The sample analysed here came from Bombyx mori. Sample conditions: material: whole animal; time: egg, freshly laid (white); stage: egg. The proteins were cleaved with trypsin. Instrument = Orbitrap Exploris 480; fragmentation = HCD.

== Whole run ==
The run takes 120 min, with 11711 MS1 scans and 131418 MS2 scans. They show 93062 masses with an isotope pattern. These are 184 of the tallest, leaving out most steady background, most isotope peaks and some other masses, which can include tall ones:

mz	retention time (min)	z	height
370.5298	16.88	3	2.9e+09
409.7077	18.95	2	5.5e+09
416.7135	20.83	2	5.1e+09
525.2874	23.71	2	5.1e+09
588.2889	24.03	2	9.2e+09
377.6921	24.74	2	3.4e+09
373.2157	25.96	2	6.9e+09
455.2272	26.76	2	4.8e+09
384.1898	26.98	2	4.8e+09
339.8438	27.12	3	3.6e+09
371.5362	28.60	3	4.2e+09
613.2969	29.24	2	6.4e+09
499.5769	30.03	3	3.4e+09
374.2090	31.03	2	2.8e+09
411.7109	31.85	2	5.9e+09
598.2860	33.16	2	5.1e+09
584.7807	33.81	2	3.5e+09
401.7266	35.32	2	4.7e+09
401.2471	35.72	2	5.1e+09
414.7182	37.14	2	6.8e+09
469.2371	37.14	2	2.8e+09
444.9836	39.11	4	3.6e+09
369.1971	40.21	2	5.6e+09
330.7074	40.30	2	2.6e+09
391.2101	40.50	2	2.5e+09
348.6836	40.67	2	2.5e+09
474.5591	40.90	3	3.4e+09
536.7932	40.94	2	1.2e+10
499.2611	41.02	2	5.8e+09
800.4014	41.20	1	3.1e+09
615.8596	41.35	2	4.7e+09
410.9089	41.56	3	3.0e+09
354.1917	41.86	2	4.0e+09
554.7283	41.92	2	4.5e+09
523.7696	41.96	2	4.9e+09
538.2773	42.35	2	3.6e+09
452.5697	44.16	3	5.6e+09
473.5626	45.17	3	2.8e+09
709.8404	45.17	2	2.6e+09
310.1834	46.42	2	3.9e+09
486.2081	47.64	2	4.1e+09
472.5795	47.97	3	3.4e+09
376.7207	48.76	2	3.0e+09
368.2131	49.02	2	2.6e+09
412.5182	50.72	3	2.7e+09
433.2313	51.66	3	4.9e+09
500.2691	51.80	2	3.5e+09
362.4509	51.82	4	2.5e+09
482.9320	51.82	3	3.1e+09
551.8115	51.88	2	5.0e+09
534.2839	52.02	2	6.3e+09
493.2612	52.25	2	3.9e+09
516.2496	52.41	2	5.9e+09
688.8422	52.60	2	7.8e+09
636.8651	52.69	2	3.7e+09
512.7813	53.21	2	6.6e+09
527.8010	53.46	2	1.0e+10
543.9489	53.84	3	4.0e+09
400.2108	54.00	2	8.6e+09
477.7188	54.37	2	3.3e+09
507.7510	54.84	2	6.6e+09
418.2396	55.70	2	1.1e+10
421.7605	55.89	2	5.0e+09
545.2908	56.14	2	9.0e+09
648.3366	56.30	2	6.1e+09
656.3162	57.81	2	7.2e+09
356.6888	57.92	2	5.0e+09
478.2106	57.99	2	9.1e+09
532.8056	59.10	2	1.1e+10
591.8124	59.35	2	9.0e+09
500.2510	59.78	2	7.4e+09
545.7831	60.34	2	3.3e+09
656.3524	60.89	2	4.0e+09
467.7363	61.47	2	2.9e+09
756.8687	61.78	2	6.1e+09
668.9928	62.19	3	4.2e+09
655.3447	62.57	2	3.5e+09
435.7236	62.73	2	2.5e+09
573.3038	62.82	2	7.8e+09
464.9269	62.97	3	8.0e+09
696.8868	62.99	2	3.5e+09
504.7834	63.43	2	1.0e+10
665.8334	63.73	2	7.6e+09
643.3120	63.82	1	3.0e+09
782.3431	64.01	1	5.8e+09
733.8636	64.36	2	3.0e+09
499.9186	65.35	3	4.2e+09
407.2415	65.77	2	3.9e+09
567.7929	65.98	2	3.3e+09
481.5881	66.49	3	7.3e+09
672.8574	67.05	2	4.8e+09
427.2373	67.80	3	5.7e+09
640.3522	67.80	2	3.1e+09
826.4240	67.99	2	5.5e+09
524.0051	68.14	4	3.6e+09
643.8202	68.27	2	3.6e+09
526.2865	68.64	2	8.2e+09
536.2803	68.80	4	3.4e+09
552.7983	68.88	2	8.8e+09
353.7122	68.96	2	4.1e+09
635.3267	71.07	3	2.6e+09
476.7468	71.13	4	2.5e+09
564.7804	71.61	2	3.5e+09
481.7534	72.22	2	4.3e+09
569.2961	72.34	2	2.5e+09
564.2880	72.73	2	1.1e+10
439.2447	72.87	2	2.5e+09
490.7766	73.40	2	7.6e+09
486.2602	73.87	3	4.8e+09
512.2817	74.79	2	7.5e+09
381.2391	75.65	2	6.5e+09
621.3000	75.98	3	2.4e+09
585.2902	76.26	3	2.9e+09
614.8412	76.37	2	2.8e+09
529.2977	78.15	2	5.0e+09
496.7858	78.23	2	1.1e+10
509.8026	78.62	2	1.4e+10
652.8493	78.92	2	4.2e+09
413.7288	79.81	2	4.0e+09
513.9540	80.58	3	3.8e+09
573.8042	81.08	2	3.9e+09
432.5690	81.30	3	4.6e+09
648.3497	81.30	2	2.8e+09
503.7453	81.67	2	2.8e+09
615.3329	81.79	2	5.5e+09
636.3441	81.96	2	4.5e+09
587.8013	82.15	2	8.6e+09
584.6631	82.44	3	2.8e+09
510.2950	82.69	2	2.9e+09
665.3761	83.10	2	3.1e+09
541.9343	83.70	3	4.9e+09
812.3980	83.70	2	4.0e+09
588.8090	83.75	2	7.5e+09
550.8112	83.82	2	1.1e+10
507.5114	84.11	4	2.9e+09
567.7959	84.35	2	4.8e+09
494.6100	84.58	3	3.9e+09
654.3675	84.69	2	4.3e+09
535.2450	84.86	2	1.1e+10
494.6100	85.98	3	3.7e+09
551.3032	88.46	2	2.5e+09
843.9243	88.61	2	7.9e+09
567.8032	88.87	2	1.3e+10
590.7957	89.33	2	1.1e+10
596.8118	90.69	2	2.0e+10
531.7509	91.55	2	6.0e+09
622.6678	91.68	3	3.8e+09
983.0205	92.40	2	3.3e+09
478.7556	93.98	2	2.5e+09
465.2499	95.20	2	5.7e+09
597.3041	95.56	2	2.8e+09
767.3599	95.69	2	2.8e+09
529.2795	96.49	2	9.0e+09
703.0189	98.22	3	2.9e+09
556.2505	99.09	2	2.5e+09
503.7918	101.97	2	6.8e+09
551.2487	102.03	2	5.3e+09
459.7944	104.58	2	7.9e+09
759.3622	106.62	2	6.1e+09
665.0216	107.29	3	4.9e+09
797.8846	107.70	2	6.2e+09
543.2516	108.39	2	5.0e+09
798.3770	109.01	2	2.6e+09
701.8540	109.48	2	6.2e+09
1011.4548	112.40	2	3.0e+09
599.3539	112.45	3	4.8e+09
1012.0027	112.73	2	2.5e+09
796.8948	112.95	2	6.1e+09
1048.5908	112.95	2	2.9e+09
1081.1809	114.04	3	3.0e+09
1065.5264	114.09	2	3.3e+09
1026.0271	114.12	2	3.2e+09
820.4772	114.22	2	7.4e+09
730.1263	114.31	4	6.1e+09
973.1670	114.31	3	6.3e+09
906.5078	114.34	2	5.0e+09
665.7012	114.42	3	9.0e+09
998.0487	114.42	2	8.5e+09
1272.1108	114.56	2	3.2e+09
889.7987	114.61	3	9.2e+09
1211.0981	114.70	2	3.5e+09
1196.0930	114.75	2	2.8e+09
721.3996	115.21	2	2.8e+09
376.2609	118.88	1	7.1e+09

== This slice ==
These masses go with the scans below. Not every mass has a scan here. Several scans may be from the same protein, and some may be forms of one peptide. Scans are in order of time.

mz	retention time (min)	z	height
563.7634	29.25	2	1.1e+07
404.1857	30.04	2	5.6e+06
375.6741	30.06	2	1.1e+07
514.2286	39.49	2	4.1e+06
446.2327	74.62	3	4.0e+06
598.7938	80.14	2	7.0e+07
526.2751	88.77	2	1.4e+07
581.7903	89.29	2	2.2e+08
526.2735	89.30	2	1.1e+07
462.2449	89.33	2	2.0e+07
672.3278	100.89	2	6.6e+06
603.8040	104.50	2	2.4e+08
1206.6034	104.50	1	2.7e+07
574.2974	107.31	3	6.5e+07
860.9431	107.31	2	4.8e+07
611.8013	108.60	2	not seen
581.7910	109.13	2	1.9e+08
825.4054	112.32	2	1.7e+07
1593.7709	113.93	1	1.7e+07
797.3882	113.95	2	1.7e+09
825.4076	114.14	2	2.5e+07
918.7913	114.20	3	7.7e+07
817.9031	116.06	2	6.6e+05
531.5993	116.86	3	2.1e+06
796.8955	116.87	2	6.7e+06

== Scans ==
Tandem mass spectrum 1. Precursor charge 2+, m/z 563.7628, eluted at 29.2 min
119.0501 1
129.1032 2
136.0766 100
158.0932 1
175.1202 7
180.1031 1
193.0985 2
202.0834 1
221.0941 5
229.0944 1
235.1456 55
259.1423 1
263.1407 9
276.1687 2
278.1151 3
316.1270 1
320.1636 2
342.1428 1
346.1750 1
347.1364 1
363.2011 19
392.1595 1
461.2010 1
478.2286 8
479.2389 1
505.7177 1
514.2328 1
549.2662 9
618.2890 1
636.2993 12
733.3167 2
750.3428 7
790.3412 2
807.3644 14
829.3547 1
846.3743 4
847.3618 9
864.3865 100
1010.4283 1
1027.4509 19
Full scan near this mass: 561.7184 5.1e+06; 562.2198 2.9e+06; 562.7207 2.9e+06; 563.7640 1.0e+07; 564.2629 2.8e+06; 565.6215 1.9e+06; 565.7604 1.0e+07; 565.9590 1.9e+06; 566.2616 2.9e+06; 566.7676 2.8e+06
Putative peptide: VYGGNSADSTR
Confidence in the match: 99%
Identified fragments: [(175.1202, "y1"), (276.1687, "y2"), (363.2011, "y3"), (478.2286, "y4"), (549.2662, "y5"), (636.2993, "y6"), (750.3428, "y7"), (807.3644, "y8"), (864.3865, "y9"), (1027.4509, "y10"), (514.2328, "y10 2+"), (263.1407, "b2"), (320.1636, "b3"), (158.0932, "y1-NH3"), (259.1423, "y2-NH3"), (346.1750, "y3-NH3"), (461.2010, "y4-NH3"), (618.2890, "y6-H2O"), (733.3167, "y7-NH3"), (790.3412, "y8-NH3"), (846.3743, "y9-H2O"), (847.3618, "y9-NH3"), (1010.4283, "y10-NH3"), (505.7177, "y10-NH3 2+"), (235.1456, "a2"), (193.0985, "int. YG-CO"), (202.0834, "int. NS"), (221.0941, "int. YG"), (229.0944, "int. GGN"), (278.1151, "int. YGG"), (316.1270, "int. GGNS"), (392.1595, "int. YGGN"), (136.0766, "imm(Y)")]

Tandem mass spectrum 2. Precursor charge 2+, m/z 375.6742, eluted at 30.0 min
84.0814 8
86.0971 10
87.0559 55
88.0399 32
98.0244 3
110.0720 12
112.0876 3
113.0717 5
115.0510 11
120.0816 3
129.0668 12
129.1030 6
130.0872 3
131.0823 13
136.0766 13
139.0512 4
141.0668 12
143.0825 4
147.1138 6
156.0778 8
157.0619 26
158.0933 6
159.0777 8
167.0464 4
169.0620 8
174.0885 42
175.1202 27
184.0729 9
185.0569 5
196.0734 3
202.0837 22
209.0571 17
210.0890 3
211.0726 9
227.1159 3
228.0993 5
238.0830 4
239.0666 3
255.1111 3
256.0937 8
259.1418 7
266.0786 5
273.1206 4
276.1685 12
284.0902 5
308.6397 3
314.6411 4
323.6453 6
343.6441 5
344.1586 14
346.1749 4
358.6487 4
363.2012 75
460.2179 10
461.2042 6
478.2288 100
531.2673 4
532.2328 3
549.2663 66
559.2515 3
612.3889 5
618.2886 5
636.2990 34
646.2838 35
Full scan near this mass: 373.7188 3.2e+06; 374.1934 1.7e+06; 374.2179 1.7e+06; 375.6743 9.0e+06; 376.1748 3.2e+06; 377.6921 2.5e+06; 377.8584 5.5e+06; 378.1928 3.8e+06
Relative to scan 1, this peptide measures about 376.18 Da lighter. Shared peaks include scan 1's y1, y2, y3, y4, y5 and y6.
Putative peptide: NSADSTR
Confidence in the match: 99%
Identified fragments: [(175.1202, "y1"), (276.1685, "y2"), (363.2012, "y3"), (478.2288, "y4"), (549.2663, "y5"), (636.2990, "y6"), (202.0837, "b2"), (273.1206, "b3"), (158.0933, "y1-NH3"), (259.1418, "y2-NH3"), (346.1749, "y3-NH3"), (460.2179, "y4-H2O"), (461.2042, "y4-NH3"), (618.2886, "y6-H2O"), (184.0729, "b2-H2O"), (185.0569, "b2-NH3"), (255.1111, "b3-H2O"), (256.0937, "b3-NH3"), (87.0559, "a1"), (174.0885, "a2"), (131.0823, "int. SA-CO"), (141.0668, "int. SA-H2O"), (159.0777, "int. SA"), (88.0399, "imm(D)"), (112.0876, "imm(R-NH3)")]

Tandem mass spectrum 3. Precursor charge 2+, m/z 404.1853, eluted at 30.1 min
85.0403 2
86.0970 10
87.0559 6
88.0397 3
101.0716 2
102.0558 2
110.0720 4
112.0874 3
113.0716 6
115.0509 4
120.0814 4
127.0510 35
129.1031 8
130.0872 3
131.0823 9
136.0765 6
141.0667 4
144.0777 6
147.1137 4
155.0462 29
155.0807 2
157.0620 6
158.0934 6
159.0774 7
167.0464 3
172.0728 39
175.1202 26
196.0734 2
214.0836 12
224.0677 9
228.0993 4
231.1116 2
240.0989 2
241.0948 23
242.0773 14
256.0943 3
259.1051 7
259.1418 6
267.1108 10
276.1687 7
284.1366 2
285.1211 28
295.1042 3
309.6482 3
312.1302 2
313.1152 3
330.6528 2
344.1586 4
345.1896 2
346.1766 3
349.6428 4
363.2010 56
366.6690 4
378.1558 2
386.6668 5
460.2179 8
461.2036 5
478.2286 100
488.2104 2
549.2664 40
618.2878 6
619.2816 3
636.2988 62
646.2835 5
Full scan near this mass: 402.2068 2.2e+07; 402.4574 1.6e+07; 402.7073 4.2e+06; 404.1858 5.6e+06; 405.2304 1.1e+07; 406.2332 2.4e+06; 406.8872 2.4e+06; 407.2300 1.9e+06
Compared with scan 2, this peptide measures about 57.02 Da heavier. The two peak together, so the shorter may have broken off the longer in the ion source. The peaks in common include scan 2's y1, y2, y3, y4, y5 and y6. Shifted by that mass: that scan's b2 to 259.1051 (b3 here).
Putative peptide: GNSADSTR
Confidence in the match: 99%
Identified fragments: [(175.1202, "y1"), (276.1687, "y2"), (363.2010, "y3"), (478.2286, "y4"), (549.2664, "y5"), (636.2988, "y6"), (172.0728, "b2"), (259.1051, "b3"), (158.0934, "y1-NH3"), (259.1418, "y2-NH3"), (345.1896, "y3-H2O"), (346.1766, "y3-NH3"), (460.2179, "y4-H2O"), (461.2036, "y4-NH3"), (618.2878, "y6-H2O"), (309.6482, "y6-H2O 2+"), (366.6690, "y7-H2O 2+"), (155.0462, "b2-NH3"), (241.0948, "b3-H2O"), (242.0773, "b3-NH3"), (312.1302, "b4-H2O"), (313.1152, "b4-NH3"), (144.0777, "a2"), (231.1116, "a3"), (131.0823, "int. SA-CO"), (141.0667, "int. SA-H2O"), (159.0774, "int. SA"), (87.0559, "imm(N)"), (88.0397, "imm(D)"), (112.0874, "imm(R-NH3)")]

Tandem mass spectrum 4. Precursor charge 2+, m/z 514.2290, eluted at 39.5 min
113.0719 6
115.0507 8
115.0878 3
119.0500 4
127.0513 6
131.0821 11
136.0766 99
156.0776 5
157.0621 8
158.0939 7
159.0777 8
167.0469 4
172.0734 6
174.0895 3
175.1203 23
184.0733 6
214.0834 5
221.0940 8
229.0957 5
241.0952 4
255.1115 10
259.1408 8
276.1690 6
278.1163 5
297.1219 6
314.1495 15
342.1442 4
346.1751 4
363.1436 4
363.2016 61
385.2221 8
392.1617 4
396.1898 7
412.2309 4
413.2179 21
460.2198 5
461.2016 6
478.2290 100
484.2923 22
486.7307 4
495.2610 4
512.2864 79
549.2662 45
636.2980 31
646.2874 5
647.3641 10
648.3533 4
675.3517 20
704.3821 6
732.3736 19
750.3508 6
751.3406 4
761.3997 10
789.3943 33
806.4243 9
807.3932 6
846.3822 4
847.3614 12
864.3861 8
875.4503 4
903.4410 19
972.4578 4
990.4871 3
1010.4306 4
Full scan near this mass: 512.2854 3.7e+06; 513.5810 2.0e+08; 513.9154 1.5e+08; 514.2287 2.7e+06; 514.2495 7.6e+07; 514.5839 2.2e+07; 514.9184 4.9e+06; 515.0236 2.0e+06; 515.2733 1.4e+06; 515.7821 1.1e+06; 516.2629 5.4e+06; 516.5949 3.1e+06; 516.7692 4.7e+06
Against scan 1, the neutral mass is about 99.07 Da lighter. Shared peaks include that scan's y1, y2, y3, y4, y5, y6, y7 and y9. Shifted by that mass: that scan's b3 to 221.0940 (b2 here).
Putative peptide: YGGNSADSTR
Confidence in the match: 99%
Identified fragments: [(175.1203, "y1"), (276.1690, "y2"), (363.2016, "y3"), (478.2290, "y4"), (549.2662, "y5"), (636.2980, "y6"), (750.3508, "y7"), (864.3861, "y9"), (221.0940, "b2"), (278.1163, "b3"), (392.1617, "b4"), (158.0939, "y1-NH3"), (259.1408, "y2-NH3"), (346.1751, "y3-NH3"), (460.2198, "y4-H2O"), (461.2016, "y4-NH3"), (846.3822, "y9-H2O"), (847.3614, "y9-NH3"), (115.0507, "int. GG"), (131.0821, "int. SA-CO"), (159.0777, "int. SA"), (172.0734, "int. GN"), (229.0957, "int. GGN"), (136.0766, "imm(Y)")]

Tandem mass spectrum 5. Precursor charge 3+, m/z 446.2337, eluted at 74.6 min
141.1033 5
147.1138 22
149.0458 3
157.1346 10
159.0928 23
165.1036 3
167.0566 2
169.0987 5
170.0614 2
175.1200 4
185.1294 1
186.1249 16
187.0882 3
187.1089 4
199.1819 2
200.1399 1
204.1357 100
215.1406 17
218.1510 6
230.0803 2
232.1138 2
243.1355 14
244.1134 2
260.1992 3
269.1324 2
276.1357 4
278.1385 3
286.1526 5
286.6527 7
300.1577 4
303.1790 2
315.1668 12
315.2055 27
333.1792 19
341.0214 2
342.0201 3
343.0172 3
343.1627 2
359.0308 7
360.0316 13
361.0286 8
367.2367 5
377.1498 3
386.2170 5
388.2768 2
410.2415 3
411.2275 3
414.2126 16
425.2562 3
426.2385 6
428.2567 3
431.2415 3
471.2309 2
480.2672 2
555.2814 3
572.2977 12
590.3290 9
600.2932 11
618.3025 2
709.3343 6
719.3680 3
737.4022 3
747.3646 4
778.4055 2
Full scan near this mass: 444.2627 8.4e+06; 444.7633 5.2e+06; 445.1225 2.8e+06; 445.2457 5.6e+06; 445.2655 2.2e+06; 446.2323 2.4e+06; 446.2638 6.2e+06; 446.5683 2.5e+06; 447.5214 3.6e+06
Putative peptide: REQWFFQPAK
Confidence in the match: 99%
Identified fragments: [(147.1138, "y1"), (218.1510, "y2"), (315.2055, "y3"), (590.3290, "y5"), (737.4022, "y6"), (286.1526, "b2"), (414.2126, "b3"), (600.2932, "b4"), (747.3646, "b5"), (200.1399, "y2-H2O"), (425.2562, "y4-H2O"), (426.2385, "y4-NH3"), (386.2170, "a3"), (572.2977, "a4"), (719.3680, "a5"), (159.0928, "imm(W)")]

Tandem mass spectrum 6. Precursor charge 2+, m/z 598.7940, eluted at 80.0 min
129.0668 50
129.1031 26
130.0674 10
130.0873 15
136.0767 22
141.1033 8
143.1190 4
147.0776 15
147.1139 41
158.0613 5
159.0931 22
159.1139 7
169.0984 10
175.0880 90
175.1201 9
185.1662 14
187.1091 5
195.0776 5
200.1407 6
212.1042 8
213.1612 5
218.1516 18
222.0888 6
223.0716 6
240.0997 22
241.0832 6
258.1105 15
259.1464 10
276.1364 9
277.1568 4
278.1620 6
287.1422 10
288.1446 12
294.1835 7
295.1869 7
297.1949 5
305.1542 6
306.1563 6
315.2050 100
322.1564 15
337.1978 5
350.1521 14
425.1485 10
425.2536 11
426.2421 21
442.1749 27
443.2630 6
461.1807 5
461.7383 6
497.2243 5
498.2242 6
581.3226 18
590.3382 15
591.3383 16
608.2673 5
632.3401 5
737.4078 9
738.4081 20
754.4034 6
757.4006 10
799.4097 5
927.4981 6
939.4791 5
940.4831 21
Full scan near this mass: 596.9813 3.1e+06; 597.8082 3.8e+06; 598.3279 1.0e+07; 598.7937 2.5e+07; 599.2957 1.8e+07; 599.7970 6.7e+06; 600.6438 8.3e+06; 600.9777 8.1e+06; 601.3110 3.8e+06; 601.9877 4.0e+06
Compared with scan 5, this peptide measures about 140.11 Da lighter. Shared peaks include scan 5's y1, y2, y3, y5 and y6.
Putative peptide: EQW[Oxidation]FFQPAK
Confidence in the match: 90%
Identified fragments: [(147.1139, "y1"), (218.1516, "y2"), (315.2050, "y3"), (443.2630, "y4"), (590.3382, "y5"), (737.4078, "y6"), (939.4791, "y7"), (258.1105, "b2"), (129.1031, "y1-H2O"), (130.0873, "y1-NH3"), (200.1407, "y2-H2O"), (297.1949, "y3-H2O"), (425.2536, "y4-H2O"), (426.2421, "y4-NH3"), (240.0997, "b2-H2O"), (241.0832, "b2-NH3"), (442.1749, "b3-H2O"), (497.2243, "int. W[Oxidation]FF"), (159.0931, "imm(W)")]

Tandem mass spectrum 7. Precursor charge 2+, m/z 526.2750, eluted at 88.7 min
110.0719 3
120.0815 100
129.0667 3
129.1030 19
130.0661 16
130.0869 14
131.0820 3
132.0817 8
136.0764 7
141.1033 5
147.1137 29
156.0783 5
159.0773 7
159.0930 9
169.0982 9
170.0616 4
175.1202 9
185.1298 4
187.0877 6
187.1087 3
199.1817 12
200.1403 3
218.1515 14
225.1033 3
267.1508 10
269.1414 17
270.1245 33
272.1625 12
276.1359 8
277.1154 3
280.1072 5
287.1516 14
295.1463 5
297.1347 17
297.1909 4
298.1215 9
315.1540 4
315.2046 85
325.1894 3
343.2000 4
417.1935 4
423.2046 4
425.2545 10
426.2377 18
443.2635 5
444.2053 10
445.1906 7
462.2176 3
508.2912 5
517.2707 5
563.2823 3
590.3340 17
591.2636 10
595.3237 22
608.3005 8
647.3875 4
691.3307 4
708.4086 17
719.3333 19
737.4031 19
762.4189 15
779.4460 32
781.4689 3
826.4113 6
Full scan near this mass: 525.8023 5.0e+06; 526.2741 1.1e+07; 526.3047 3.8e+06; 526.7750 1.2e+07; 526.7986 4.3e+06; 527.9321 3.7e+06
Against scan 5, this peptide measures about 285.14 Da lighter. Recurring here: scan 5's y1, y2, y3, y5 and y6. Moved by the same mass: that scan's b5 to 462.2176 (b3 here).
Putative peptide: QWFFQPAK
Confidence in the match: 99%
Identified fragments: [(147.1137, "y1"), (218.1515, "y2"), (315.2046, "y3"), (443.2635, "y4"), (590.3340, "y5"), (737.4031, "y6"), (462.2176, "b3"), (129.1030, "y1-H2O"), (130.0869, "y1-NH3"), (200.1403, "y2-H2O"), (425.2545, "y4-H2O"), (426.2377, "y4-NH3"), (297.1347, "b2-H2O"), (298.1215, "b2-NH3"), (444.2053, "b3-H2O"), (445.1906, "b3-NH3"), (719.3333, "b5-H2O"), (287.1516, "a2"), (517.2707, "parent-H2O 2+"), (141.1033, "int. PA-CO"), (169.0982, "int. PA"), (267.1508, "int. FF-CO"), (276.1359, "int. FQ"), (295.1463, "int. FF"), (423.2046, "int. FFQ"), (120.0815, "imm(F)"), (159.0930, "imm(W)")]

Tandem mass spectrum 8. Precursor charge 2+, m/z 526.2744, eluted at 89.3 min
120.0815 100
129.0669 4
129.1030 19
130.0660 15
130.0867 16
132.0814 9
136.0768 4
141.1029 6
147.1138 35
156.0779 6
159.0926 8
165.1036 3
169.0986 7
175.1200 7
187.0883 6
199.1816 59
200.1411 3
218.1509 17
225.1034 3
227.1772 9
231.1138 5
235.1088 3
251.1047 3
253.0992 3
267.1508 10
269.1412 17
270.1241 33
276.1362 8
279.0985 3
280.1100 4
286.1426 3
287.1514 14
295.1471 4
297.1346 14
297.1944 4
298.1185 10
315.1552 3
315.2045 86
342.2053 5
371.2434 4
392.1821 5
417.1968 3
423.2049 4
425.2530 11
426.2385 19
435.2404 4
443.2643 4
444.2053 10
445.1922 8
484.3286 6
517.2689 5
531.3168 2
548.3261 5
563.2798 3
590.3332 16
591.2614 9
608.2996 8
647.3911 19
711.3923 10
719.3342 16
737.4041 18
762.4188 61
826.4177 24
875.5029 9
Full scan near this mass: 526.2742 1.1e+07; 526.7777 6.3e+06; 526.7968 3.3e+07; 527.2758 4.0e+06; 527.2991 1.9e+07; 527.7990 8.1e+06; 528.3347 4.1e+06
The same precursor as scan 7. Recurring here: scan 7's y1, y2, y3, y4, y5 and y6.
Putative peptide: QWFFQPAK
Confidence in the match: 99%
Identified fragments: [(147.1138, "y1"), (218.1509, "y2"), (315.2045, "y3"), (443.2643, "y4"), (590.3332, "y5"), (737.4041, "y6"), (129.1030, "y1-H2O"), (130.0867, "y1-NH3"), (200.1411, "y2-H2O"), (297.1944, "y3-H2O"), (425.2530, "y4-H2O"), (426.2385, "y4-NH3"), (297.1346, "b2-H2O"), (298.1185, "b2-NH3"), (444.2053, "b3-H2O"), (445.1922, "b3-NH3"), (719.3342, "b5-H2O"), (287.1514, "a2"), (517.2689, "parent-H2O 2+"), (141.1029, "int. PA-CO"), (169.0986, "int. PA"), (267.1508, "int. FF-CO"), (276.1362, "int. FQ"), (295.1471, "int. FF"), (423.2049, "int. FFQ"), (120.0815, "imm(F)"), (159.0926, "imm(W)")]

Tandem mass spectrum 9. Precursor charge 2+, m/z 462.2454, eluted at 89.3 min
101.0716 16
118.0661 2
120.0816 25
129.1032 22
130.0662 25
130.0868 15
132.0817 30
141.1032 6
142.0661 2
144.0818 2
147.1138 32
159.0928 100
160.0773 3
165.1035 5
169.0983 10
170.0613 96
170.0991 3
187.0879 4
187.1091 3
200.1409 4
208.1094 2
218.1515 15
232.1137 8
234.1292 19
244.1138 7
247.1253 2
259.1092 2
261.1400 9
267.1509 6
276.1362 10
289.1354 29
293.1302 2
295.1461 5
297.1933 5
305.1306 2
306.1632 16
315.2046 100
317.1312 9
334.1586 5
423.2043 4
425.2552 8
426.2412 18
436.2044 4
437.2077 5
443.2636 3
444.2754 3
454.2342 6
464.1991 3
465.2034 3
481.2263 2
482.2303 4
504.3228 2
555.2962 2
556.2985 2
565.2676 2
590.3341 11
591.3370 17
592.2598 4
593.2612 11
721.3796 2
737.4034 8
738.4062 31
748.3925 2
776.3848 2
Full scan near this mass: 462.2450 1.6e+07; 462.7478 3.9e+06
Against scan 8, this peptide measures about 128.06 Da lighter. The two peak together, so the shorter may have broken off the longer in the ion source. Shared peaks include scan 8's y1, y2, y3, y4, y5 and y6.
Putative peptide: WFFQPAK
Confidence in the match: 99%
Identified fragments: [(147.1138, "y1"), (218.1515, "y2"), (315.2046, "y3"), (443.2636, "y4"), (590.3341, "y5"), (737.4034, "y6"), (334.1586, "b2"), (481.2263, "b3"), (129.1032, "y1-H2O"), (130.0868, "y1-NH3"), (200.1409, "y2-H2O"), (297.1933, "y3-H2O"), (425.2552, "y4-H2O"), (426.2412, "y4-NH3"), (592.2598, "b4-NH3"), (306.1632, "a2"), (141.1032, "int. PA-CO"), (169.0983, "int. PA"), (267.1509, "int. FF-CO"), (276.1362, "int. FQ"), (295.1461, "int. FF"), (423.2043, "int. FFQ"), (101.0716, "imm(Q)"), (120.0816, "imm(F)"), (159.0928, "imm(W)")]

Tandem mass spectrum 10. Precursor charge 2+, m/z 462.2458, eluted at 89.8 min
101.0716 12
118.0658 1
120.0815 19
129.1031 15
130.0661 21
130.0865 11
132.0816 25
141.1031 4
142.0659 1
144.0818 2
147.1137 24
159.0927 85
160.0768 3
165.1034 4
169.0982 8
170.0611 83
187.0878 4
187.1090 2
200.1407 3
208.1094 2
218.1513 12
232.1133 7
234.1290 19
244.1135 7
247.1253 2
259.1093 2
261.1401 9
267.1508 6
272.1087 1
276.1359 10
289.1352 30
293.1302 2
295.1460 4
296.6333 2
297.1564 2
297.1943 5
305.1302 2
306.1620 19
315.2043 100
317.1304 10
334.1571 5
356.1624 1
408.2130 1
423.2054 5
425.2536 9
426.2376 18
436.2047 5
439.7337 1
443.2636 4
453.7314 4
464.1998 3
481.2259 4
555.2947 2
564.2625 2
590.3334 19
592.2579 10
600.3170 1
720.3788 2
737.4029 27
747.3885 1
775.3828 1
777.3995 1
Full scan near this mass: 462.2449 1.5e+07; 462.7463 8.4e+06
Same precursor as scan 9 and at about the same time. Shared peaks include that scan's b2, b3, y1, y2, y3, y4, y5 and y6.
Putative peptide: WFFQPAK
Confidence in the match: 99%
Identified fragments: [(147.1137, "y1"), (218.1513, "y2"), (315.2043, "y3"), (443.2636, "y4"), (590.3334, "y5"), (737.4029, "y6"), (334.1571, "b2"), (481.2259, "b3"), (129.1031, "y1-H2O"), (130.0865, "y1-NH3"), (200.1407, "y2-H2O"), (297.1943, "y3-H2O"), (425.2536, "y4-H2O"), (426.2376, "y4-NH3"), (720.3788, "y6-NH3"), (592.2579, "b4-NH3"), (306.1620, "a2"), (453.7314, "parent-NH3 2+"), (141.1031, "int. PA-CO"), (169.0982, "int. PA"), (267.1508, "int. FF-CO"), (276.1359, "int. FQ"), (295.1460, "int. FF"), (297.1564, "int. QPA"), (423.2054, "int. FFQ"), (101.0716, "imm(Q)"), (120.0815, "imm(F)"), (159.0927, "imm(W)")]

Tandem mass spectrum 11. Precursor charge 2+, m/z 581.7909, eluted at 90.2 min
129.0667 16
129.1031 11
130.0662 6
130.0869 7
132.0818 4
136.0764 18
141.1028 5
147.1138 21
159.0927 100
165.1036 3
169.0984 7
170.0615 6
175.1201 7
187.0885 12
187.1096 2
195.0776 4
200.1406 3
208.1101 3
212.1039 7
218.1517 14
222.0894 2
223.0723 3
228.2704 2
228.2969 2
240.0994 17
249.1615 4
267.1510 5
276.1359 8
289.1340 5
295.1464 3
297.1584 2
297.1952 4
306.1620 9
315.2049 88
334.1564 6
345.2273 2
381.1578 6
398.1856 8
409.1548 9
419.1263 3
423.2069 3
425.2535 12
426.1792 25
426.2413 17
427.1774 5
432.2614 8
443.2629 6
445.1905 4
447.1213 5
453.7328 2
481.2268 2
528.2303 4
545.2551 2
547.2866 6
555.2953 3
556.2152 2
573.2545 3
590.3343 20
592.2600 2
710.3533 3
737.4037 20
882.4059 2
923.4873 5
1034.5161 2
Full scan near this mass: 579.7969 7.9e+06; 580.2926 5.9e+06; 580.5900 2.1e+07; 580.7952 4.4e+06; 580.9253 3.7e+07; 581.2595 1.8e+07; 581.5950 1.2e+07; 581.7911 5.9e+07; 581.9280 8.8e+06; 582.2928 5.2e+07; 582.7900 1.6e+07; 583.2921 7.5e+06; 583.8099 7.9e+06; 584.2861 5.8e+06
Compared with scan 6, the neutral mass is about 34.01 Da lighter. Recurring here: that scan's y1, y2, y3, y4, y5 and y6.
Putative peptide: [Glu->pyro-Glu]-EQWFFQPAK
Confidence in the match: 75%
Other contenders: anything else [25%]
Identified fragments: [(147.1138, "y1"), (218.1517, "y2"), (315.2049, "y3"), (443.2629, "y4"), (590.3343, "y5"), (737.4037, "y6"), (923.4873, "y7"), (240.0994, "b2"), (426.1792, "b3"), (573.2545, "b4"), (129.1031, "y1-H2O"), (130.0869, "y1-NH3"), (200.1406, "y2-H2O"), (297.1952, "y3-H2O"), (425.2535, "y4-H2O"), (426.2413, "y4-NH3"), (453.7328, "y7-NH3 2+"), (1034.5161, "y8-NH3"), (222.0894, "b2-H2O"), (223.0723, "b2-NH3"), (409.1548, "b3-NH3"), (212.1039, "a2"), (398.1856, "a3"), (545.2551, "a4"), (141.1028, "int. PA-CO"), (169.0984, "int. PA"), (267.1510, "int. FF-CO"), (276.1359, "int. FQ"), (295.1464, "int. FF"), (297.1584, "int. QPA"), (306.1620, "int. WF-CO"), (334.1564, "int. WF"), (423.2069, "int. FFQ"), (481.2268, "int. WFF"), (159.0927, "imm(W)")]

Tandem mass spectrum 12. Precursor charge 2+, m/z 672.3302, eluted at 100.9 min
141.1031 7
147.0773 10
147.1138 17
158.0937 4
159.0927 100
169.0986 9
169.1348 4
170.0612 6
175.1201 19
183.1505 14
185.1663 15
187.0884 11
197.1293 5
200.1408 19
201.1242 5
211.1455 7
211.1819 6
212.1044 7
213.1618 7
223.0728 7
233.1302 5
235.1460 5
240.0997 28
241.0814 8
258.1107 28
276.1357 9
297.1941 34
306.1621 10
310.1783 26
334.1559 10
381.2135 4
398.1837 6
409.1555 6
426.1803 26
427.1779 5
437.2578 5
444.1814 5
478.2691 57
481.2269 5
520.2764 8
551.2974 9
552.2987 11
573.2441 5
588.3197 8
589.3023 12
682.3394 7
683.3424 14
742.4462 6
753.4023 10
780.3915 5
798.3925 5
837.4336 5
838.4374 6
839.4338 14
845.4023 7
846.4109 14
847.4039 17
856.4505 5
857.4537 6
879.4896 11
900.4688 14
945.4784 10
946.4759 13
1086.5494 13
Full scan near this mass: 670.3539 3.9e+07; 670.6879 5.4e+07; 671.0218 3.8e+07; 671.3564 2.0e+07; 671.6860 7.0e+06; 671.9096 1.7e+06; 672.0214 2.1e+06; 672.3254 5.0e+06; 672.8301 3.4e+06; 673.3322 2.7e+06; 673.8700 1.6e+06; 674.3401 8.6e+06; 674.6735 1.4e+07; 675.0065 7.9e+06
Putative peptide: EQWFFQPAKY
Confidence in the match: 99%
Identified fragments: [(310.1783, "y2"), (381.2135, "y3"), (478.2691, "y4"), (753.4023, "y6"), (900.4688, "y7"), (1086.5494, "y8"), (258.1107, "b2"), (589.3023, "y5-NH3"), (240.0997, "b2-H2O"), (241.0814, "b2-NH3"), (426.1803, "b3-H2O"), (573.2441, "b4-H2O"), (141.1031, "int. PA-CO"), (169.0986, "int. PA"), (200.1408, "int. AK"), (276.1357, "int. FQ"), (297.1941, "int. PAK"), (306.1621, "int. WF-CO"), (334.1559, "int. WF"), (481.2269, "int. WFF"), (159.0927, "imm(W)")]

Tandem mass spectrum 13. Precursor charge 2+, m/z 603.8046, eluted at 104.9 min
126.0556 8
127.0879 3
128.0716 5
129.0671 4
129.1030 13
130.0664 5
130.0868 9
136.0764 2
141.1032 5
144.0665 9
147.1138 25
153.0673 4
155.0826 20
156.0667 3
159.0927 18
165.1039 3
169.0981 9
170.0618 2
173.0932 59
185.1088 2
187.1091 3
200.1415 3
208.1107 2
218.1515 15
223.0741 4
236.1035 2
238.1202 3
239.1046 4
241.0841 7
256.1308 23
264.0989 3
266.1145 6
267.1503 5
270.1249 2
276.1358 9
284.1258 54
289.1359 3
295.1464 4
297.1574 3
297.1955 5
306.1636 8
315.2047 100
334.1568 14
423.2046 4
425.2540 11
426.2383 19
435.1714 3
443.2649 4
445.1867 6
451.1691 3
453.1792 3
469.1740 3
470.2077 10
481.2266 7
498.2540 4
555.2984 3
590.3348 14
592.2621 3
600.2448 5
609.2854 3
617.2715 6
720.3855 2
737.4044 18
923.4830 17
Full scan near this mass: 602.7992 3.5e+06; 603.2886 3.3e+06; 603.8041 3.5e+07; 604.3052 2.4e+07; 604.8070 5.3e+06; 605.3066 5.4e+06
Against scan 6, this peptide measures about 10.02 Da heavier. Shared peaks include scan 6's y1, y2, y3, y4, y5 and y6.
Putative peptide: [Delta:H(2)C(2)]-EQWFFQPAK
Confidence in the match: 90%
Identified fragments: [(147.1138, "y1"), (218.1515, "y2"), (315.2047, "y3"), (443.2649, "y4"), (590.3348, "y5"), (737.4044, "y6"), (923.4830, "y7"), (156.0667, "b1"), (284.1258, "b2"), (470.2077, "b3"), (617.2715, "b4"), (129.1030, "y1-H2O"), (130.0868, "y1-NH3"), (200.1415, "y2-H2O"), (297.1955, "y3-H2O"), (425.2540, "y4-H2O"), (426.2383, "y4-NH3"), (266.1145, "b2-H2O"), (453.1792, "b3-NH3"), (600.2448, "b4-NH3"), (128.0716, "a1"), (256.1308, "a2"), (141.1032, "int. PA-CO"), (169.0981, "int. PA"), (267.1503, "int. FF-CO"), (276.1358, "int. FQ"), (295.1464, "int. FF"), (297.1574, "int. QPA"), (306.1636, "int. WF-CO"), (334.1568, "int. WF"), (423.2046, "int. FFQ"), (481.2266, "int. WFF"), (609.2854, "int. QWFF"), (159.0927, "imm(W)")]

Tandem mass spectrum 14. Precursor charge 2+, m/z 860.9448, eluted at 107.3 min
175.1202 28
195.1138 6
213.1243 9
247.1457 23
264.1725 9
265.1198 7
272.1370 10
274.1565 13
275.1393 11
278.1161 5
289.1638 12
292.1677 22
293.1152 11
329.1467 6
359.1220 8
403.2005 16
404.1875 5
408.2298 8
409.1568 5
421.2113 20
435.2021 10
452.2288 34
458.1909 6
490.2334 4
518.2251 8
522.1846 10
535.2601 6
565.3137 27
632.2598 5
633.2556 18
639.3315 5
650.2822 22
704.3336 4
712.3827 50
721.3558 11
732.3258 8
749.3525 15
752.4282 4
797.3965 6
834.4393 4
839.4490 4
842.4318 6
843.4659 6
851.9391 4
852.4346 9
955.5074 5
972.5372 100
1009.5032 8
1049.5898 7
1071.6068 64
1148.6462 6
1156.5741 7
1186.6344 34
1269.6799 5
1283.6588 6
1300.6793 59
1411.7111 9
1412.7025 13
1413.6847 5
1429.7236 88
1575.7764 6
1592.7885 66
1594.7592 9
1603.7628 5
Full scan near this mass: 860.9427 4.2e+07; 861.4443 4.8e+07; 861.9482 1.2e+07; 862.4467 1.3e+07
Putative peptide: KYENDVLFFIYNR
Confidence in the match: 99%
Identified fragments: [(175.1202, "y1"), (289.1638, "y2"), (452.2288, "y3"), (565.3137, "y4"), (712.3827, "y5"), (972.5372, "y7"), (1071.6068, "y8"), (1186.6344, "y9"), (1300.6793, "y10"), (1429.7236, "y11"), (1592.7885, "y12"), (292.1677, "b2"), (421.2113, "b3"), (535.2601, "b4"), (650.2822, "b5"), (749.3525, "b6"), (1009.5032, "b8"), (1156.5741, "b9"), (272.1370, "y2-NH3"), (435.2021, "y3-NH3"), (842.4318, "y6-NH3"), (955.5074, "y7-NH3"), (1283.6588, "y10-NH3"), (1411.7111, "y11-H2O"), (1412.7025, "y11-NH3"), (274.1565, "b2-H2O"), (275.1393, "b2-NH3"), (403.2005, "b3-H2O"), (404.1875, "b3-NH3"), (518.2251, "b4-NH3"), (633.2556, "b5-NH3"), (732.3258, "b6-NH3"), (264.1725, "a2"), (721.3558, "a6"), (851.9391, "parent-H2O 2+"), (852.4346, "parent-NH3 2+"), (265.1198, "int. YE-CO"), (278.1161, "int. YN"), (293.1152, "int. YE"), (329.1467, "int. NDV"), (359.1220, "int. END"), (408.2298, "int. LFF"), (458.1909, "int. ENDV"), (522.1846, "int. YEND")]

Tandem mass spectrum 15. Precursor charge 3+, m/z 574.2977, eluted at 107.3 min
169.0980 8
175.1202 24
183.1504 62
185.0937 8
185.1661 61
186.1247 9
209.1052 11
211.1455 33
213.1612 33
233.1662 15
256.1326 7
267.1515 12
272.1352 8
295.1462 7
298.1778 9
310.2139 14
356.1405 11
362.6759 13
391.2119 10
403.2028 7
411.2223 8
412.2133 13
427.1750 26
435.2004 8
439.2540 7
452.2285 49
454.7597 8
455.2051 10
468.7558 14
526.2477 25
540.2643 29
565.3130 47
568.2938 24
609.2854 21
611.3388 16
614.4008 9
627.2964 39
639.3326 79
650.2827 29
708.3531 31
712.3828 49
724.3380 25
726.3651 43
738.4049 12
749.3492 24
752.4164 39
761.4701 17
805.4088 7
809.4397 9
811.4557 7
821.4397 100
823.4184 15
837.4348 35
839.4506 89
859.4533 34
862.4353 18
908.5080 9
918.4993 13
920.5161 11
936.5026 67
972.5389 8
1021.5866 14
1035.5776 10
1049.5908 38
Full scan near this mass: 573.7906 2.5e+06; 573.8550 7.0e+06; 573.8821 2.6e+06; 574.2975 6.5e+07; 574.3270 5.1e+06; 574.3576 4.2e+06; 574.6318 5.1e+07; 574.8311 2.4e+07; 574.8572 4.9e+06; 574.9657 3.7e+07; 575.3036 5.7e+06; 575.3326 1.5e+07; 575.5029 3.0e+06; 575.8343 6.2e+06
Same neutral mass as scan 14, at another charge and at about the same time. Recurring here: scan 14's b5, b6, y1, y3, y4, y5 and y7.
Putative peptide: KYENDVLFFIYNR
Confidence in the match: 99%
Identified fragments: [(175.1202, "y1"), (452.2285, "y3"), (565.3130, "y4"), (712.3828, "y5"), (859.4533, "y6"), (972.5389, "y7"), (650.2827, "b5"), (749.3492, "b6"), (862.4353, "b7"), (272.1352, "y2-NH3"), (435.2004, "y3-NH3"), (403.2028, "b3-H2O"), (708.3531, "b11-NH3 2+"), (568.2938, "parent-H2O 3+")]

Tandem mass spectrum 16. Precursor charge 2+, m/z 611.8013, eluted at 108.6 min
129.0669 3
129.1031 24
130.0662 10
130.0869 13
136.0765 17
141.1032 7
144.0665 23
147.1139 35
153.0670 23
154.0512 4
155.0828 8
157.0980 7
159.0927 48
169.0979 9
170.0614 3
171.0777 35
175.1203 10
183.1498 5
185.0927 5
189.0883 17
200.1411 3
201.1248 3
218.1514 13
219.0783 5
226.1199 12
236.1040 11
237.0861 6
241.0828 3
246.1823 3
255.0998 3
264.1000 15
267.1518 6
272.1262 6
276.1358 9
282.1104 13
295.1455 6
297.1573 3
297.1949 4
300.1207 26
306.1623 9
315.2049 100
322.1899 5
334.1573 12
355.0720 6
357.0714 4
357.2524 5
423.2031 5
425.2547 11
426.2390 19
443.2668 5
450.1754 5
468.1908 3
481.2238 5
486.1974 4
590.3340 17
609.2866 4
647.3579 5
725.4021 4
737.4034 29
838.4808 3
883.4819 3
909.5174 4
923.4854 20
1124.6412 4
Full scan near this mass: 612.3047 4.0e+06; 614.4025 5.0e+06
Against scan 13, the neutral mass is about 15.99 Da heavier. Recurring here: that scan's y1, y2, y3, y4, y5, y6 and y7. Shifted by that mass: scan 13's b2 to 300.1207, b3 to 486.1974.
Putative peptide: [Acetyl]-EQWFFQPAK
Confidence in the match: 85%
Other contenders: anything else [15%]
Identified fragments: [(147.1139, "y1"), (218.1514, "y2"), (315.2049, "y3"), (443.2668, "y4"), (590.3340, "y5"), (737.4034, "y6"), (923.4854, "y7"), (300.1207, "b2"), (486.1974, "b3"), (129.1031, "y1-H2O"), (130.0869, "y1-NH3"), (200.1411, "y2-H2O"), (201.1248, "y2-NH3"), (297.1949, "y3-H2O"), (425.2547, "y4-H2O"), (426.2390, "y4-NH3"), (282.1104, "b2-H2O"), (468.1908, "b3-H2O"), (144.0665, "a1"), (272.1262, "a2"), (141.1032, "int. PA-CO"), (169.0979, "int. PA"), (226.1199, "int. QP"), (267.1518, "int. FF-CO"), (276.1358, "int. FQ"), (295.1455, "int. FF"), (297.1573, "int. QPA"), (306.1623, "int. WF-CO"), (334.1573, "int. WF"), (423.2031, "int. FFQ"), (481.2238, "int. WFF"), (609.2866, "int. QWFF"), (159.0927, "imm(W)")]

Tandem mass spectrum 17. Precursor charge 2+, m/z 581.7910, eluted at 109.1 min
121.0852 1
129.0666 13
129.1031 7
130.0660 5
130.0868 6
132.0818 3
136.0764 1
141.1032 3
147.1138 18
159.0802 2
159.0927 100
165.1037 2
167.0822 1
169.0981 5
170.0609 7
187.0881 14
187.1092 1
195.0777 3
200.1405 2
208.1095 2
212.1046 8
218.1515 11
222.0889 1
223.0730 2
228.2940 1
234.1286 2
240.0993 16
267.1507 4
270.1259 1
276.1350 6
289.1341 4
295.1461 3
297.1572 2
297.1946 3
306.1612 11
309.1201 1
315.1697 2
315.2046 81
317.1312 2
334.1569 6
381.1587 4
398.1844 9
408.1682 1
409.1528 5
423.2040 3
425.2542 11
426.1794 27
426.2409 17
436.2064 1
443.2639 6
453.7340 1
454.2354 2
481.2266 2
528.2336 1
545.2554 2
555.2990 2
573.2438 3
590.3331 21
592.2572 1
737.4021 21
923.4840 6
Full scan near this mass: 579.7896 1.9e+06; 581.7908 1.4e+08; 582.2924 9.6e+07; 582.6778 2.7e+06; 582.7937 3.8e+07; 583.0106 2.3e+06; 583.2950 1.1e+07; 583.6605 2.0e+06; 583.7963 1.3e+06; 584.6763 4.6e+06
Relative to scan 6, the neutral mass is about 34.01 Da lighter. Recurring here: that scan's y1, y2, y3, y4, y5 and y6.
Putative peptide: [Glu->pyro-Glu]-EQWFFQPAK
Confidence in the match: 75%
Other contenders: anything else [25%]
Identified fragments: [(147.1138, "y1"), (218.1515, "y2"), (315.2046, "y3"), (443.2639, "y4"), (590.3331, "y5"), (737.4021, "y6"), (923.4840, "y7"), (240.0993, "b2"), (426.1794, "b3"), (573.2438, "b4"), (129.1031, "y1-H2O"), (130.0868, "y1-NH3"), (200.1405, "y2-H2O"), (297.1946, "y3-H2O"), (425.2542, "y4-H2O"), (426.2409, "y4-NH3"), (453.7340, "y7-NH3 2+"), (222.0889, "b2-H2O"), (223.0730, "b2-NH3"), (408.1682, "b3-H2O"), (409.1528, "b3-NH3"), (212.1046, "a2"), (398.1844, "a3"), (545.2554, "a4"), (141.1032, "int. PA-CO"), (169.0981, "int. PA"), (267.1507, "int. FF-CO"), (276.1350, "int. FQ"), (295.1461, "int. FF"), (297.1572, "int. QPA"), (306.1612, "int. WF-CO"), (334.1569, "int. WF"), (423.2040, "int. FFQ"), (481.2266, "int. WFF"), (159.0927, "imm(W)"), (454.2354, "y7-NH3 2+ 13C")]

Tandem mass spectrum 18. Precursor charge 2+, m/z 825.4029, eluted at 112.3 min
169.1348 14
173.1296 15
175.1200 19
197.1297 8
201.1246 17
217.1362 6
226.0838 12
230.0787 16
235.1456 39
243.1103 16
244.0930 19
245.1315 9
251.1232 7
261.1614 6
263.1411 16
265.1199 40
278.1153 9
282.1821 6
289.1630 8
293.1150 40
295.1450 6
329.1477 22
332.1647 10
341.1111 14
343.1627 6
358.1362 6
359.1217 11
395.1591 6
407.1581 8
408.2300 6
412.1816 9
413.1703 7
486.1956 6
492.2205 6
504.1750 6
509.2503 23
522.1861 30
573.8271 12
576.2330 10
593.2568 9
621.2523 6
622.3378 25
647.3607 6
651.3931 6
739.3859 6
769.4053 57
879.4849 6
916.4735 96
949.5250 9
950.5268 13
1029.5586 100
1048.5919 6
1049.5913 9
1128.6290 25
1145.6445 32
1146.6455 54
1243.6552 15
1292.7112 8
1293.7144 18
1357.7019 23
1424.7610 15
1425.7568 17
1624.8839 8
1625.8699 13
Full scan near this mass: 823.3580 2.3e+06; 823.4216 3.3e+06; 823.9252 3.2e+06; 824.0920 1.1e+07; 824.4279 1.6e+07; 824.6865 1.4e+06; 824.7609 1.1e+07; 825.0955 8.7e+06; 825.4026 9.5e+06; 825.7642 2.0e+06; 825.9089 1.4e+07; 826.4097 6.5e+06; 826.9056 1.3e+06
Putative peptide: unknown

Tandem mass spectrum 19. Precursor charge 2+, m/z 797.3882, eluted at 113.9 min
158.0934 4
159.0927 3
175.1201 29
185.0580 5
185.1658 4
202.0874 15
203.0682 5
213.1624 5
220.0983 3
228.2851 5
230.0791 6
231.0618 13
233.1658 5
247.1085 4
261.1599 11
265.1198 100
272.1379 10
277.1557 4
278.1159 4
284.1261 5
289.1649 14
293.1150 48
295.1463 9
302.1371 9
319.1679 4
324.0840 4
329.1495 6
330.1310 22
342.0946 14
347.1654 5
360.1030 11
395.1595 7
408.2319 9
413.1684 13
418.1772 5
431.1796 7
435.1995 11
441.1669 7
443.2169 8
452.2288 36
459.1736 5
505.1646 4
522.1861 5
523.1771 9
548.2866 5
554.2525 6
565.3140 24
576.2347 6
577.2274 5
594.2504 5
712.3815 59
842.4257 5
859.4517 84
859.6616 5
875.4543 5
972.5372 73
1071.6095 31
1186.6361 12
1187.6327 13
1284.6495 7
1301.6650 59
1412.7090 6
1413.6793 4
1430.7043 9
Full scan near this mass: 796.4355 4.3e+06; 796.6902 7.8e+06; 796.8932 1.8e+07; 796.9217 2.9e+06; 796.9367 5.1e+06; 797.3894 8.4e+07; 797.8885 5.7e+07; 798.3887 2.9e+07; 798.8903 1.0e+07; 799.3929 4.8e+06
Against scan 15, the neutral mass is about 127.11 Da lighter. Shared peaks include scan 15's y1, y3, y4, y5, y6 and y7.
Putative peptide: YEN[Deamidated]DVLFFIYNR
Confidence in the match: 95%
Identified fragments: [(175.1201, "y1"), (289.1649, "y2"), (452.2288, "y3"), (565.3140, "y4"), (712.3815, "y5"), (859.4517, "y6"), (972.5372, "y7"), (1071.6095, "y8"), (1186.6361, "y9"), (1301.6650, "y10"), (1430.7043, "y11"), (293.1150, "b2"), (158.0934, "y1-NH3"), (272.1379, "y2-NH3"), (435.1995, "y3-NH3"), (548.2866, "y4-NH3"), (842.4257, "y6-NH3"), (1413.6793, "y11-NH3"), (505.1646, "b4-H2O"), (265.1198, "a2"), (185.1658, "int. VL-CO"), (203.0682, "int. N[Deamidated]D-CO"), (213.1624, "int. VL"), (231.0618, "int. N[Deamidated]D"), (233.1658, "int. LF-CO"), (261.1599, "int. LF"), (277.1557, "int. IY"), (278.1159, "int. YN"), (295.1463, "int. FF"), (330.1310, "int. N[Deamidated]DV"), (408.2319, "int. LFF"), (443.2169, "int. N[Deamidated]DVL"), (459.1736, "int. EN[Deamidated]DV"), (1187.6327, "y9 13C")]

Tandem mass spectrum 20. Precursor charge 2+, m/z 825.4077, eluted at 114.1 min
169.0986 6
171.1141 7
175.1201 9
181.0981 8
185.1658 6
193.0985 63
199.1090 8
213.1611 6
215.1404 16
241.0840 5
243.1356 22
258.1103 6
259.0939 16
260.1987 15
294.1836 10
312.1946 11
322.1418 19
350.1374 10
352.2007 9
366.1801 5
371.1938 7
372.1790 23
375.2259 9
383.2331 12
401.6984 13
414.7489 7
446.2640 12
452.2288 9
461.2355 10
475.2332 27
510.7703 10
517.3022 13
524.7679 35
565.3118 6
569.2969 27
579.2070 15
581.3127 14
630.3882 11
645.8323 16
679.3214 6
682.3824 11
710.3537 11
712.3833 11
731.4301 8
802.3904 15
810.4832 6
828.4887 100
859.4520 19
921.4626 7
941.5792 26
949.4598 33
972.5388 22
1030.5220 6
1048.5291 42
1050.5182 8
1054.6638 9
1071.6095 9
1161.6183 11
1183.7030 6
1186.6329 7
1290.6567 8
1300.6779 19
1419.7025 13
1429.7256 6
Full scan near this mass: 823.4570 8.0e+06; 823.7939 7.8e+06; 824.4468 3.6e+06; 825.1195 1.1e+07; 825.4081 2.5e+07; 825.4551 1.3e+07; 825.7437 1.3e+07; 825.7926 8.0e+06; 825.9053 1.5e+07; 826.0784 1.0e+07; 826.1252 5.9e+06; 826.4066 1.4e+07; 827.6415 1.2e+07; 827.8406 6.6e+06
Relative to scan 19, this peptide measures about 56.04 Da heavier. The peaks in common include that scan's y1, y3, y4, y5, y6, y7, y8 and y9.
Putative peptide: [Carbamidomethyl]-YENDVLFFIYNR
Confidence in the match: 85%
Other contenders: anything else [15%]
Identified fragments: [(175.1201, "y1"), (452.2288, "y3"), (565.3118, "y4"), (712.3833, "y5"), (859.4520, "y6"), (972.5388, "y7"), (1071.6095, "y8"), (1186.6329, "y9"), (1300.6779, "y10"), (1429.7256, "y11"), (350.1374, "b2"), (579.2070, "b4"), (193.0985, "a1"), (322.1418, "a2")]

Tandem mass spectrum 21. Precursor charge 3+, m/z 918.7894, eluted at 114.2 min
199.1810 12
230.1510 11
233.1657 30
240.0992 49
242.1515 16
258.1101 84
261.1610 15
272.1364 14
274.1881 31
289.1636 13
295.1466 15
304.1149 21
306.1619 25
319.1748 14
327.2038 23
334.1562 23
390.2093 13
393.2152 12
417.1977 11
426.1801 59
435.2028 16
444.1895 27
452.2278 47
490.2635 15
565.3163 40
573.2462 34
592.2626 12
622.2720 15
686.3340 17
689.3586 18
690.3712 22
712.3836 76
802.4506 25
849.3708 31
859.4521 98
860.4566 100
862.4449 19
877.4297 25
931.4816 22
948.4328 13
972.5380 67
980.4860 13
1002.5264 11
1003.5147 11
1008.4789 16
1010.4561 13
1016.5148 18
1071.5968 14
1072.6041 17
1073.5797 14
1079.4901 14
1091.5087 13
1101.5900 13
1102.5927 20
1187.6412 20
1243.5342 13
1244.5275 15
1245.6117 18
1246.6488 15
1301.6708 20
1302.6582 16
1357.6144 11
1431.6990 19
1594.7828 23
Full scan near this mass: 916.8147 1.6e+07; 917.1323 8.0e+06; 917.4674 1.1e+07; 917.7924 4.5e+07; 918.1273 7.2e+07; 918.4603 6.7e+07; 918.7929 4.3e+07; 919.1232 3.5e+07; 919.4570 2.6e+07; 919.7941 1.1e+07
Relative to scan 14, this peptide measures about 1033.47 Da heavier. Recurring here: that scan's y2, y3, y4, y5, y7 and y8.
Putative peptide: EQWFFQPAKYENDVLFFIYNR
Confidence in the match: 90%
Identified fragments: [(289.1636, "y2"), (452.2278, "y3"), (565.3163, "y4"), (712.3836, "y5"), (859.4521, "y6"), (972.5380, "y7"), (1071.5968, "y8"), (258.1101, "b2"), (444.1895, "b3"), (272.1364, "y2-NH3"), (435.2028, "y3-NH3"), (240.0992, "b2-H2O"), (426.1801, "b3-H2O"), (573.2462, "b4-H2O"), (849.3708, "b6-NH3"), (233.1657, "int. LF-CO"), (261.1610, "int. LF"), (295.1466, "int. FF"), (306.1619, "int. WF-CO"), (334.1562, "int. WF"), (860.4566, "y6 13C"), (1072.6041, "y8 13C")]

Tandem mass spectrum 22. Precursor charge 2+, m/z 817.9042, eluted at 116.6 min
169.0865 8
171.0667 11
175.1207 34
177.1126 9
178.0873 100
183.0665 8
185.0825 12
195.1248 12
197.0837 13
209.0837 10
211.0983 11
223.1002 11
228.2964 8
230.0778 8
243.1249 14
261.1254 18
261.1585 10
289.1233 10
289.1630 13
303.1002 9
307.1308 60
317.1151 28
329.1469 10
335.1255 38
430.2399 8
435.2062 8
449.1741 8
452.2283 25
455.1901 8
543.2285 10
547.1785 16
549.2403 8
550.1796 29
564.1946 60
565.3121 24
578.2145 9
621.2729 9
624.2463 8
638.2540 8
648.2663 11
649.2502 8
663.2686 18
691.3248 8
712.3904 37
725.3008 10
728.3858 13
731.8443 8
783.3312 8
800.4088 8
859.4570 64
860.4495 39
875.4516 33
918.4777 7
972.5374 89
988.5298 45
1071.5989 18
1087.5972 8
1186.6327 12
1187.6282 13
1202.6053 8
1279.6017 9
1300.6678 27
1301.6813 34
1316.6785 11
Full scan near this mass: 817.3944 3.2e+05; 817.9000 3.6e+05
Against scan 20, this peptide measures about 15.01 Da lighter. Recurring here: scan 20's y3, y4, y5, y6, y7, y8, y9 and y10. Moved by the same mass: that scan's b2 to 335.1255, b4 to 564.1946.
Putative peptide: [Acetyl]-YENDVLFFIYNR
Confidence in the match: 80%
Other contenders: anything else [20%]
Identified fragments: [(175.1207, "y1"), (289.1630, "y2"), (452.2283, "y3"), (565.3121, "y4"), (712.3904, "y5"), (859.4570, "y6"), (972.5374, "y7"), (1071.5989, "y8"), (1186.6327, "y9"), (1300.6678, "y10"), (335.1255, "b2"), (449.1741, "b3"), (564.1946, "b4"), (663.2686, "b5"), (435.2062, "y3-NH3"), (317.1151, "b2-H2O"), (547.1785, "b4-NH3"), (178.0873, "a1"), (307.1308, "a2"), (230.0778, "int. ND"), (329.1469, "int. NDV"), (1187.6282, "y9 13C"), (1301.6813, "y10 13C")]

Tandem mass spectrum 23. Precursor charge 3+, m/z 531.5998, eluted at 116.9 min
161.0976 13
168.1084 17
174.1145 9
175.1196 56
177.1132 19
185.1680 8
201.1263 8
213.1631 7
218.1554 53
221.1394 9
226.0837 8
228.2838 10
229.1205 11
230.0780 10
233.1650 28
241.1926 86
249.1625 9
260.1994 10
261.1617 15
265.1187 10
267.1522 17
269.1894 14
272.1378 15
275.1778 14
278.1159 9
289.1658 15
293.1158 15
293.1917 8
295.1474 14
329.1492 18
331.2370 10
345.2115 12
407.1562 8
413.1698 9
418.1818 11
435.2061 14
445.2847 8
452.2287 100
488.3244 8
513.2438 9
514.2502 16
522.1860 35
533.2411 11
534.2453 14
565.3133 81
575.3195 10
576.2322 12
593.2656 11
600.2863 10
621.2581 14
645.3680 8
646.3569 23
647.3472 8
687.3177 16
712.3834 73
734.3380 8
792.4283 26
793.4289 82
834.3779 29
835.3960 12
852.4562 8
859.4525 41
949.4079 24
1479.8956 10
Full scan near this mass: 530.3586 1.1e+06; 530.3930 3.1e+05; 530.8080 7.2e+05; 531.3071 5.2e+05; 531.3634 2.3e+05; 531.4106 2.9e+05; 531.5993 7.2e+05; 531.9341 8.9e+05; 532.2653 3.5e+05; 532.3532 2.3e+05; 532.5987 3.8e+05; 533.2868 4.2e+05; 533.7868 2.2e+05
Against scan 20, the neutral mass is about 57.02 Da lighter. Recurring here: that scan's y1, y3, y4, y5 and y6. Shifted by that mass: scan 20's b2 to 293.1158, b4 to 522.1860.
Putative peptide: YENDVLFFIYNR
Confidence in the match: 99%
Identified fragments: [(175.1196, "y1"), (289.1658, "y2"), (452.2287, "y3"), (565.3133, "y4"), (712.3834, "y5"), (859.4525, "y6"), (293.1158, "b2"), (407.1562, "b3"), (522.1860, "b4"), (621.2581, "b5"), (734.3380, "b6"), (272.1378, "y2-NH3"), (435.2061, "y3-NH3"), (265.1187, "a2"), (329.1492, "int. NDV")]

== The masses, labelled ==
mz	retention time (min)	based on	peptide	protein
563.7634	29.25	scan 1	VYGGNSADSTR	Low molecular mass lipoprotein PBMHP-12 (P09335)
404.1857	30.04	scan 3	GNSADSTR	Low molecular mass lipoprotein PBMHP-12 (P09335)
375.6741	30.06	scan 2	NSADSTR	Low molecular mass lipoprotein PBMHP-12 (P09335)
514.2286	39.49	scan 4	YGGNSADSTR	Low molecular mass lipoprotein PBMHP-12 (P09335)
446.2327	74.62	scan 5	REQWFFQPAK	Low molecular mass lipoprotein PBMHP-12 (P09335)
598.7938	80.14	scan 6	EQW[Oxidation]FFQPAK	Low molecular mass lipoprotein PBMHP-12 (P09335)
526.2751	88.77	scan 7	QWFFQPAK	Low molecular mass lipoprotein PBMHP-12 (P09335)
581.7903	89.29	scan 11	[Glu->pyro-Glu]-EQWFFQPAK (uncertain)	Low molecular mass lipoprotein PBMHP-12 (P09335), if the peptide is right
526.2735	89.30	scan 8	QWFFQPAK	Low molecular mass lipoprotein PBMHP-12 (P09335)
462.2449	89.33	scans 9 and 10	WFFQPAK	Low molecular mass lipoprotein PBMHP-12 (P09335)
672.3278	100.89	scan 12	EQWFFQPAKY	Low molecular mass lipoprotein PBMHP-12 (P09335)
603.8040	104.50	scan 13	[Delta:H(2)C(2)]-EQWFFQPAK	Low molecular mass lipoprotein PBMHP-12 (P09335)
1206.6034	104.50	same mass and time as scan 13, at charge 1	[Delta:H(2)C(2)]-EQWFFQPAK	Low molecular mass lipoprotein PBMHP-12 (P09335)
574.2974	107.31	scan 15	KYENDVLFFIYNR	Low molecular mass lipoprotein PBMHP-12 (P09335) (or a close relative)
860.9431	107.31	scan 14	KYENDVLFFIYNR	Low molecular mass lipoprotein PBMHP-12 (P09335) (or a close relative)
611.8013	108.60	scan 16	[Acetyl]-EQWFFQPAK	Low molecular mass lipoprotein PBMHP-12 (P09335)
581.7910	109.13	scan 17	[Glu->pyro-Glu]-EQWFFQPAK (uncertain)	Low molecular mass lipoprotein PBMHP-12 (P09335), if the peptide is right
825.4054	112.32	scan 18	no label	-
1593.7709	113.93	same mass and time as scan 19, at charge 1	YEN[Deamidated]DVLFFIYNR	Low molecular mass lipoprotein PBMHP-12 (P09335) (or a close relative)
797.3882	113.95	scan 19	YEN[Deamidated]DVLFFIYNR	Low molecular mass lipoprotein PBMHP-12 (P09335) (or a close relative)
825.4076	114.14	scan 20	[Carbamidomethyl]-YENDVLFFIYNR	Low molecular mass lipoprotein PBMHP-12 (P09335) (or a close relative)
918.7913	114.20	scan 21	EQWFFQPAKYENDVLFFIYNR	Low molecular mass lipoprotein PBMHP-12 (P09335)
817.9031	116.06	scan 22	[Acetyl]-YENDVLFFIYNR (uncertain)	Low molecular mass lipoprotein PBMHP-12 (P09335) (or a close relative), if the peptide is right
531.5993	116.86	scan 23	YENDVLFFIYNR	Low molecular mass lipoprotein PBMHP-12 (P09335) (or a close relative)
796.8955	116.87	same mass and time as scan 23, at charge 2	YENDVLFFIYNR	Low molecular mass lipoprotein PBMHP-12 (P09335) (or a close relative)

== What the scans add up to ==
- Scans 1, 2, 3, 4, 5, 6, 7, 8, 9, 10, 12, 13, 14, 15, 16, 19, 20, 21 and 23: 12 peptides of Low molecular mass lipoprotein PBMHP-12 (P09335). These scans cover residues 192-223 of its 264 residues. 2 of the peptides could also come from a close relative. Scans 11, 17 and 22 may belong here too.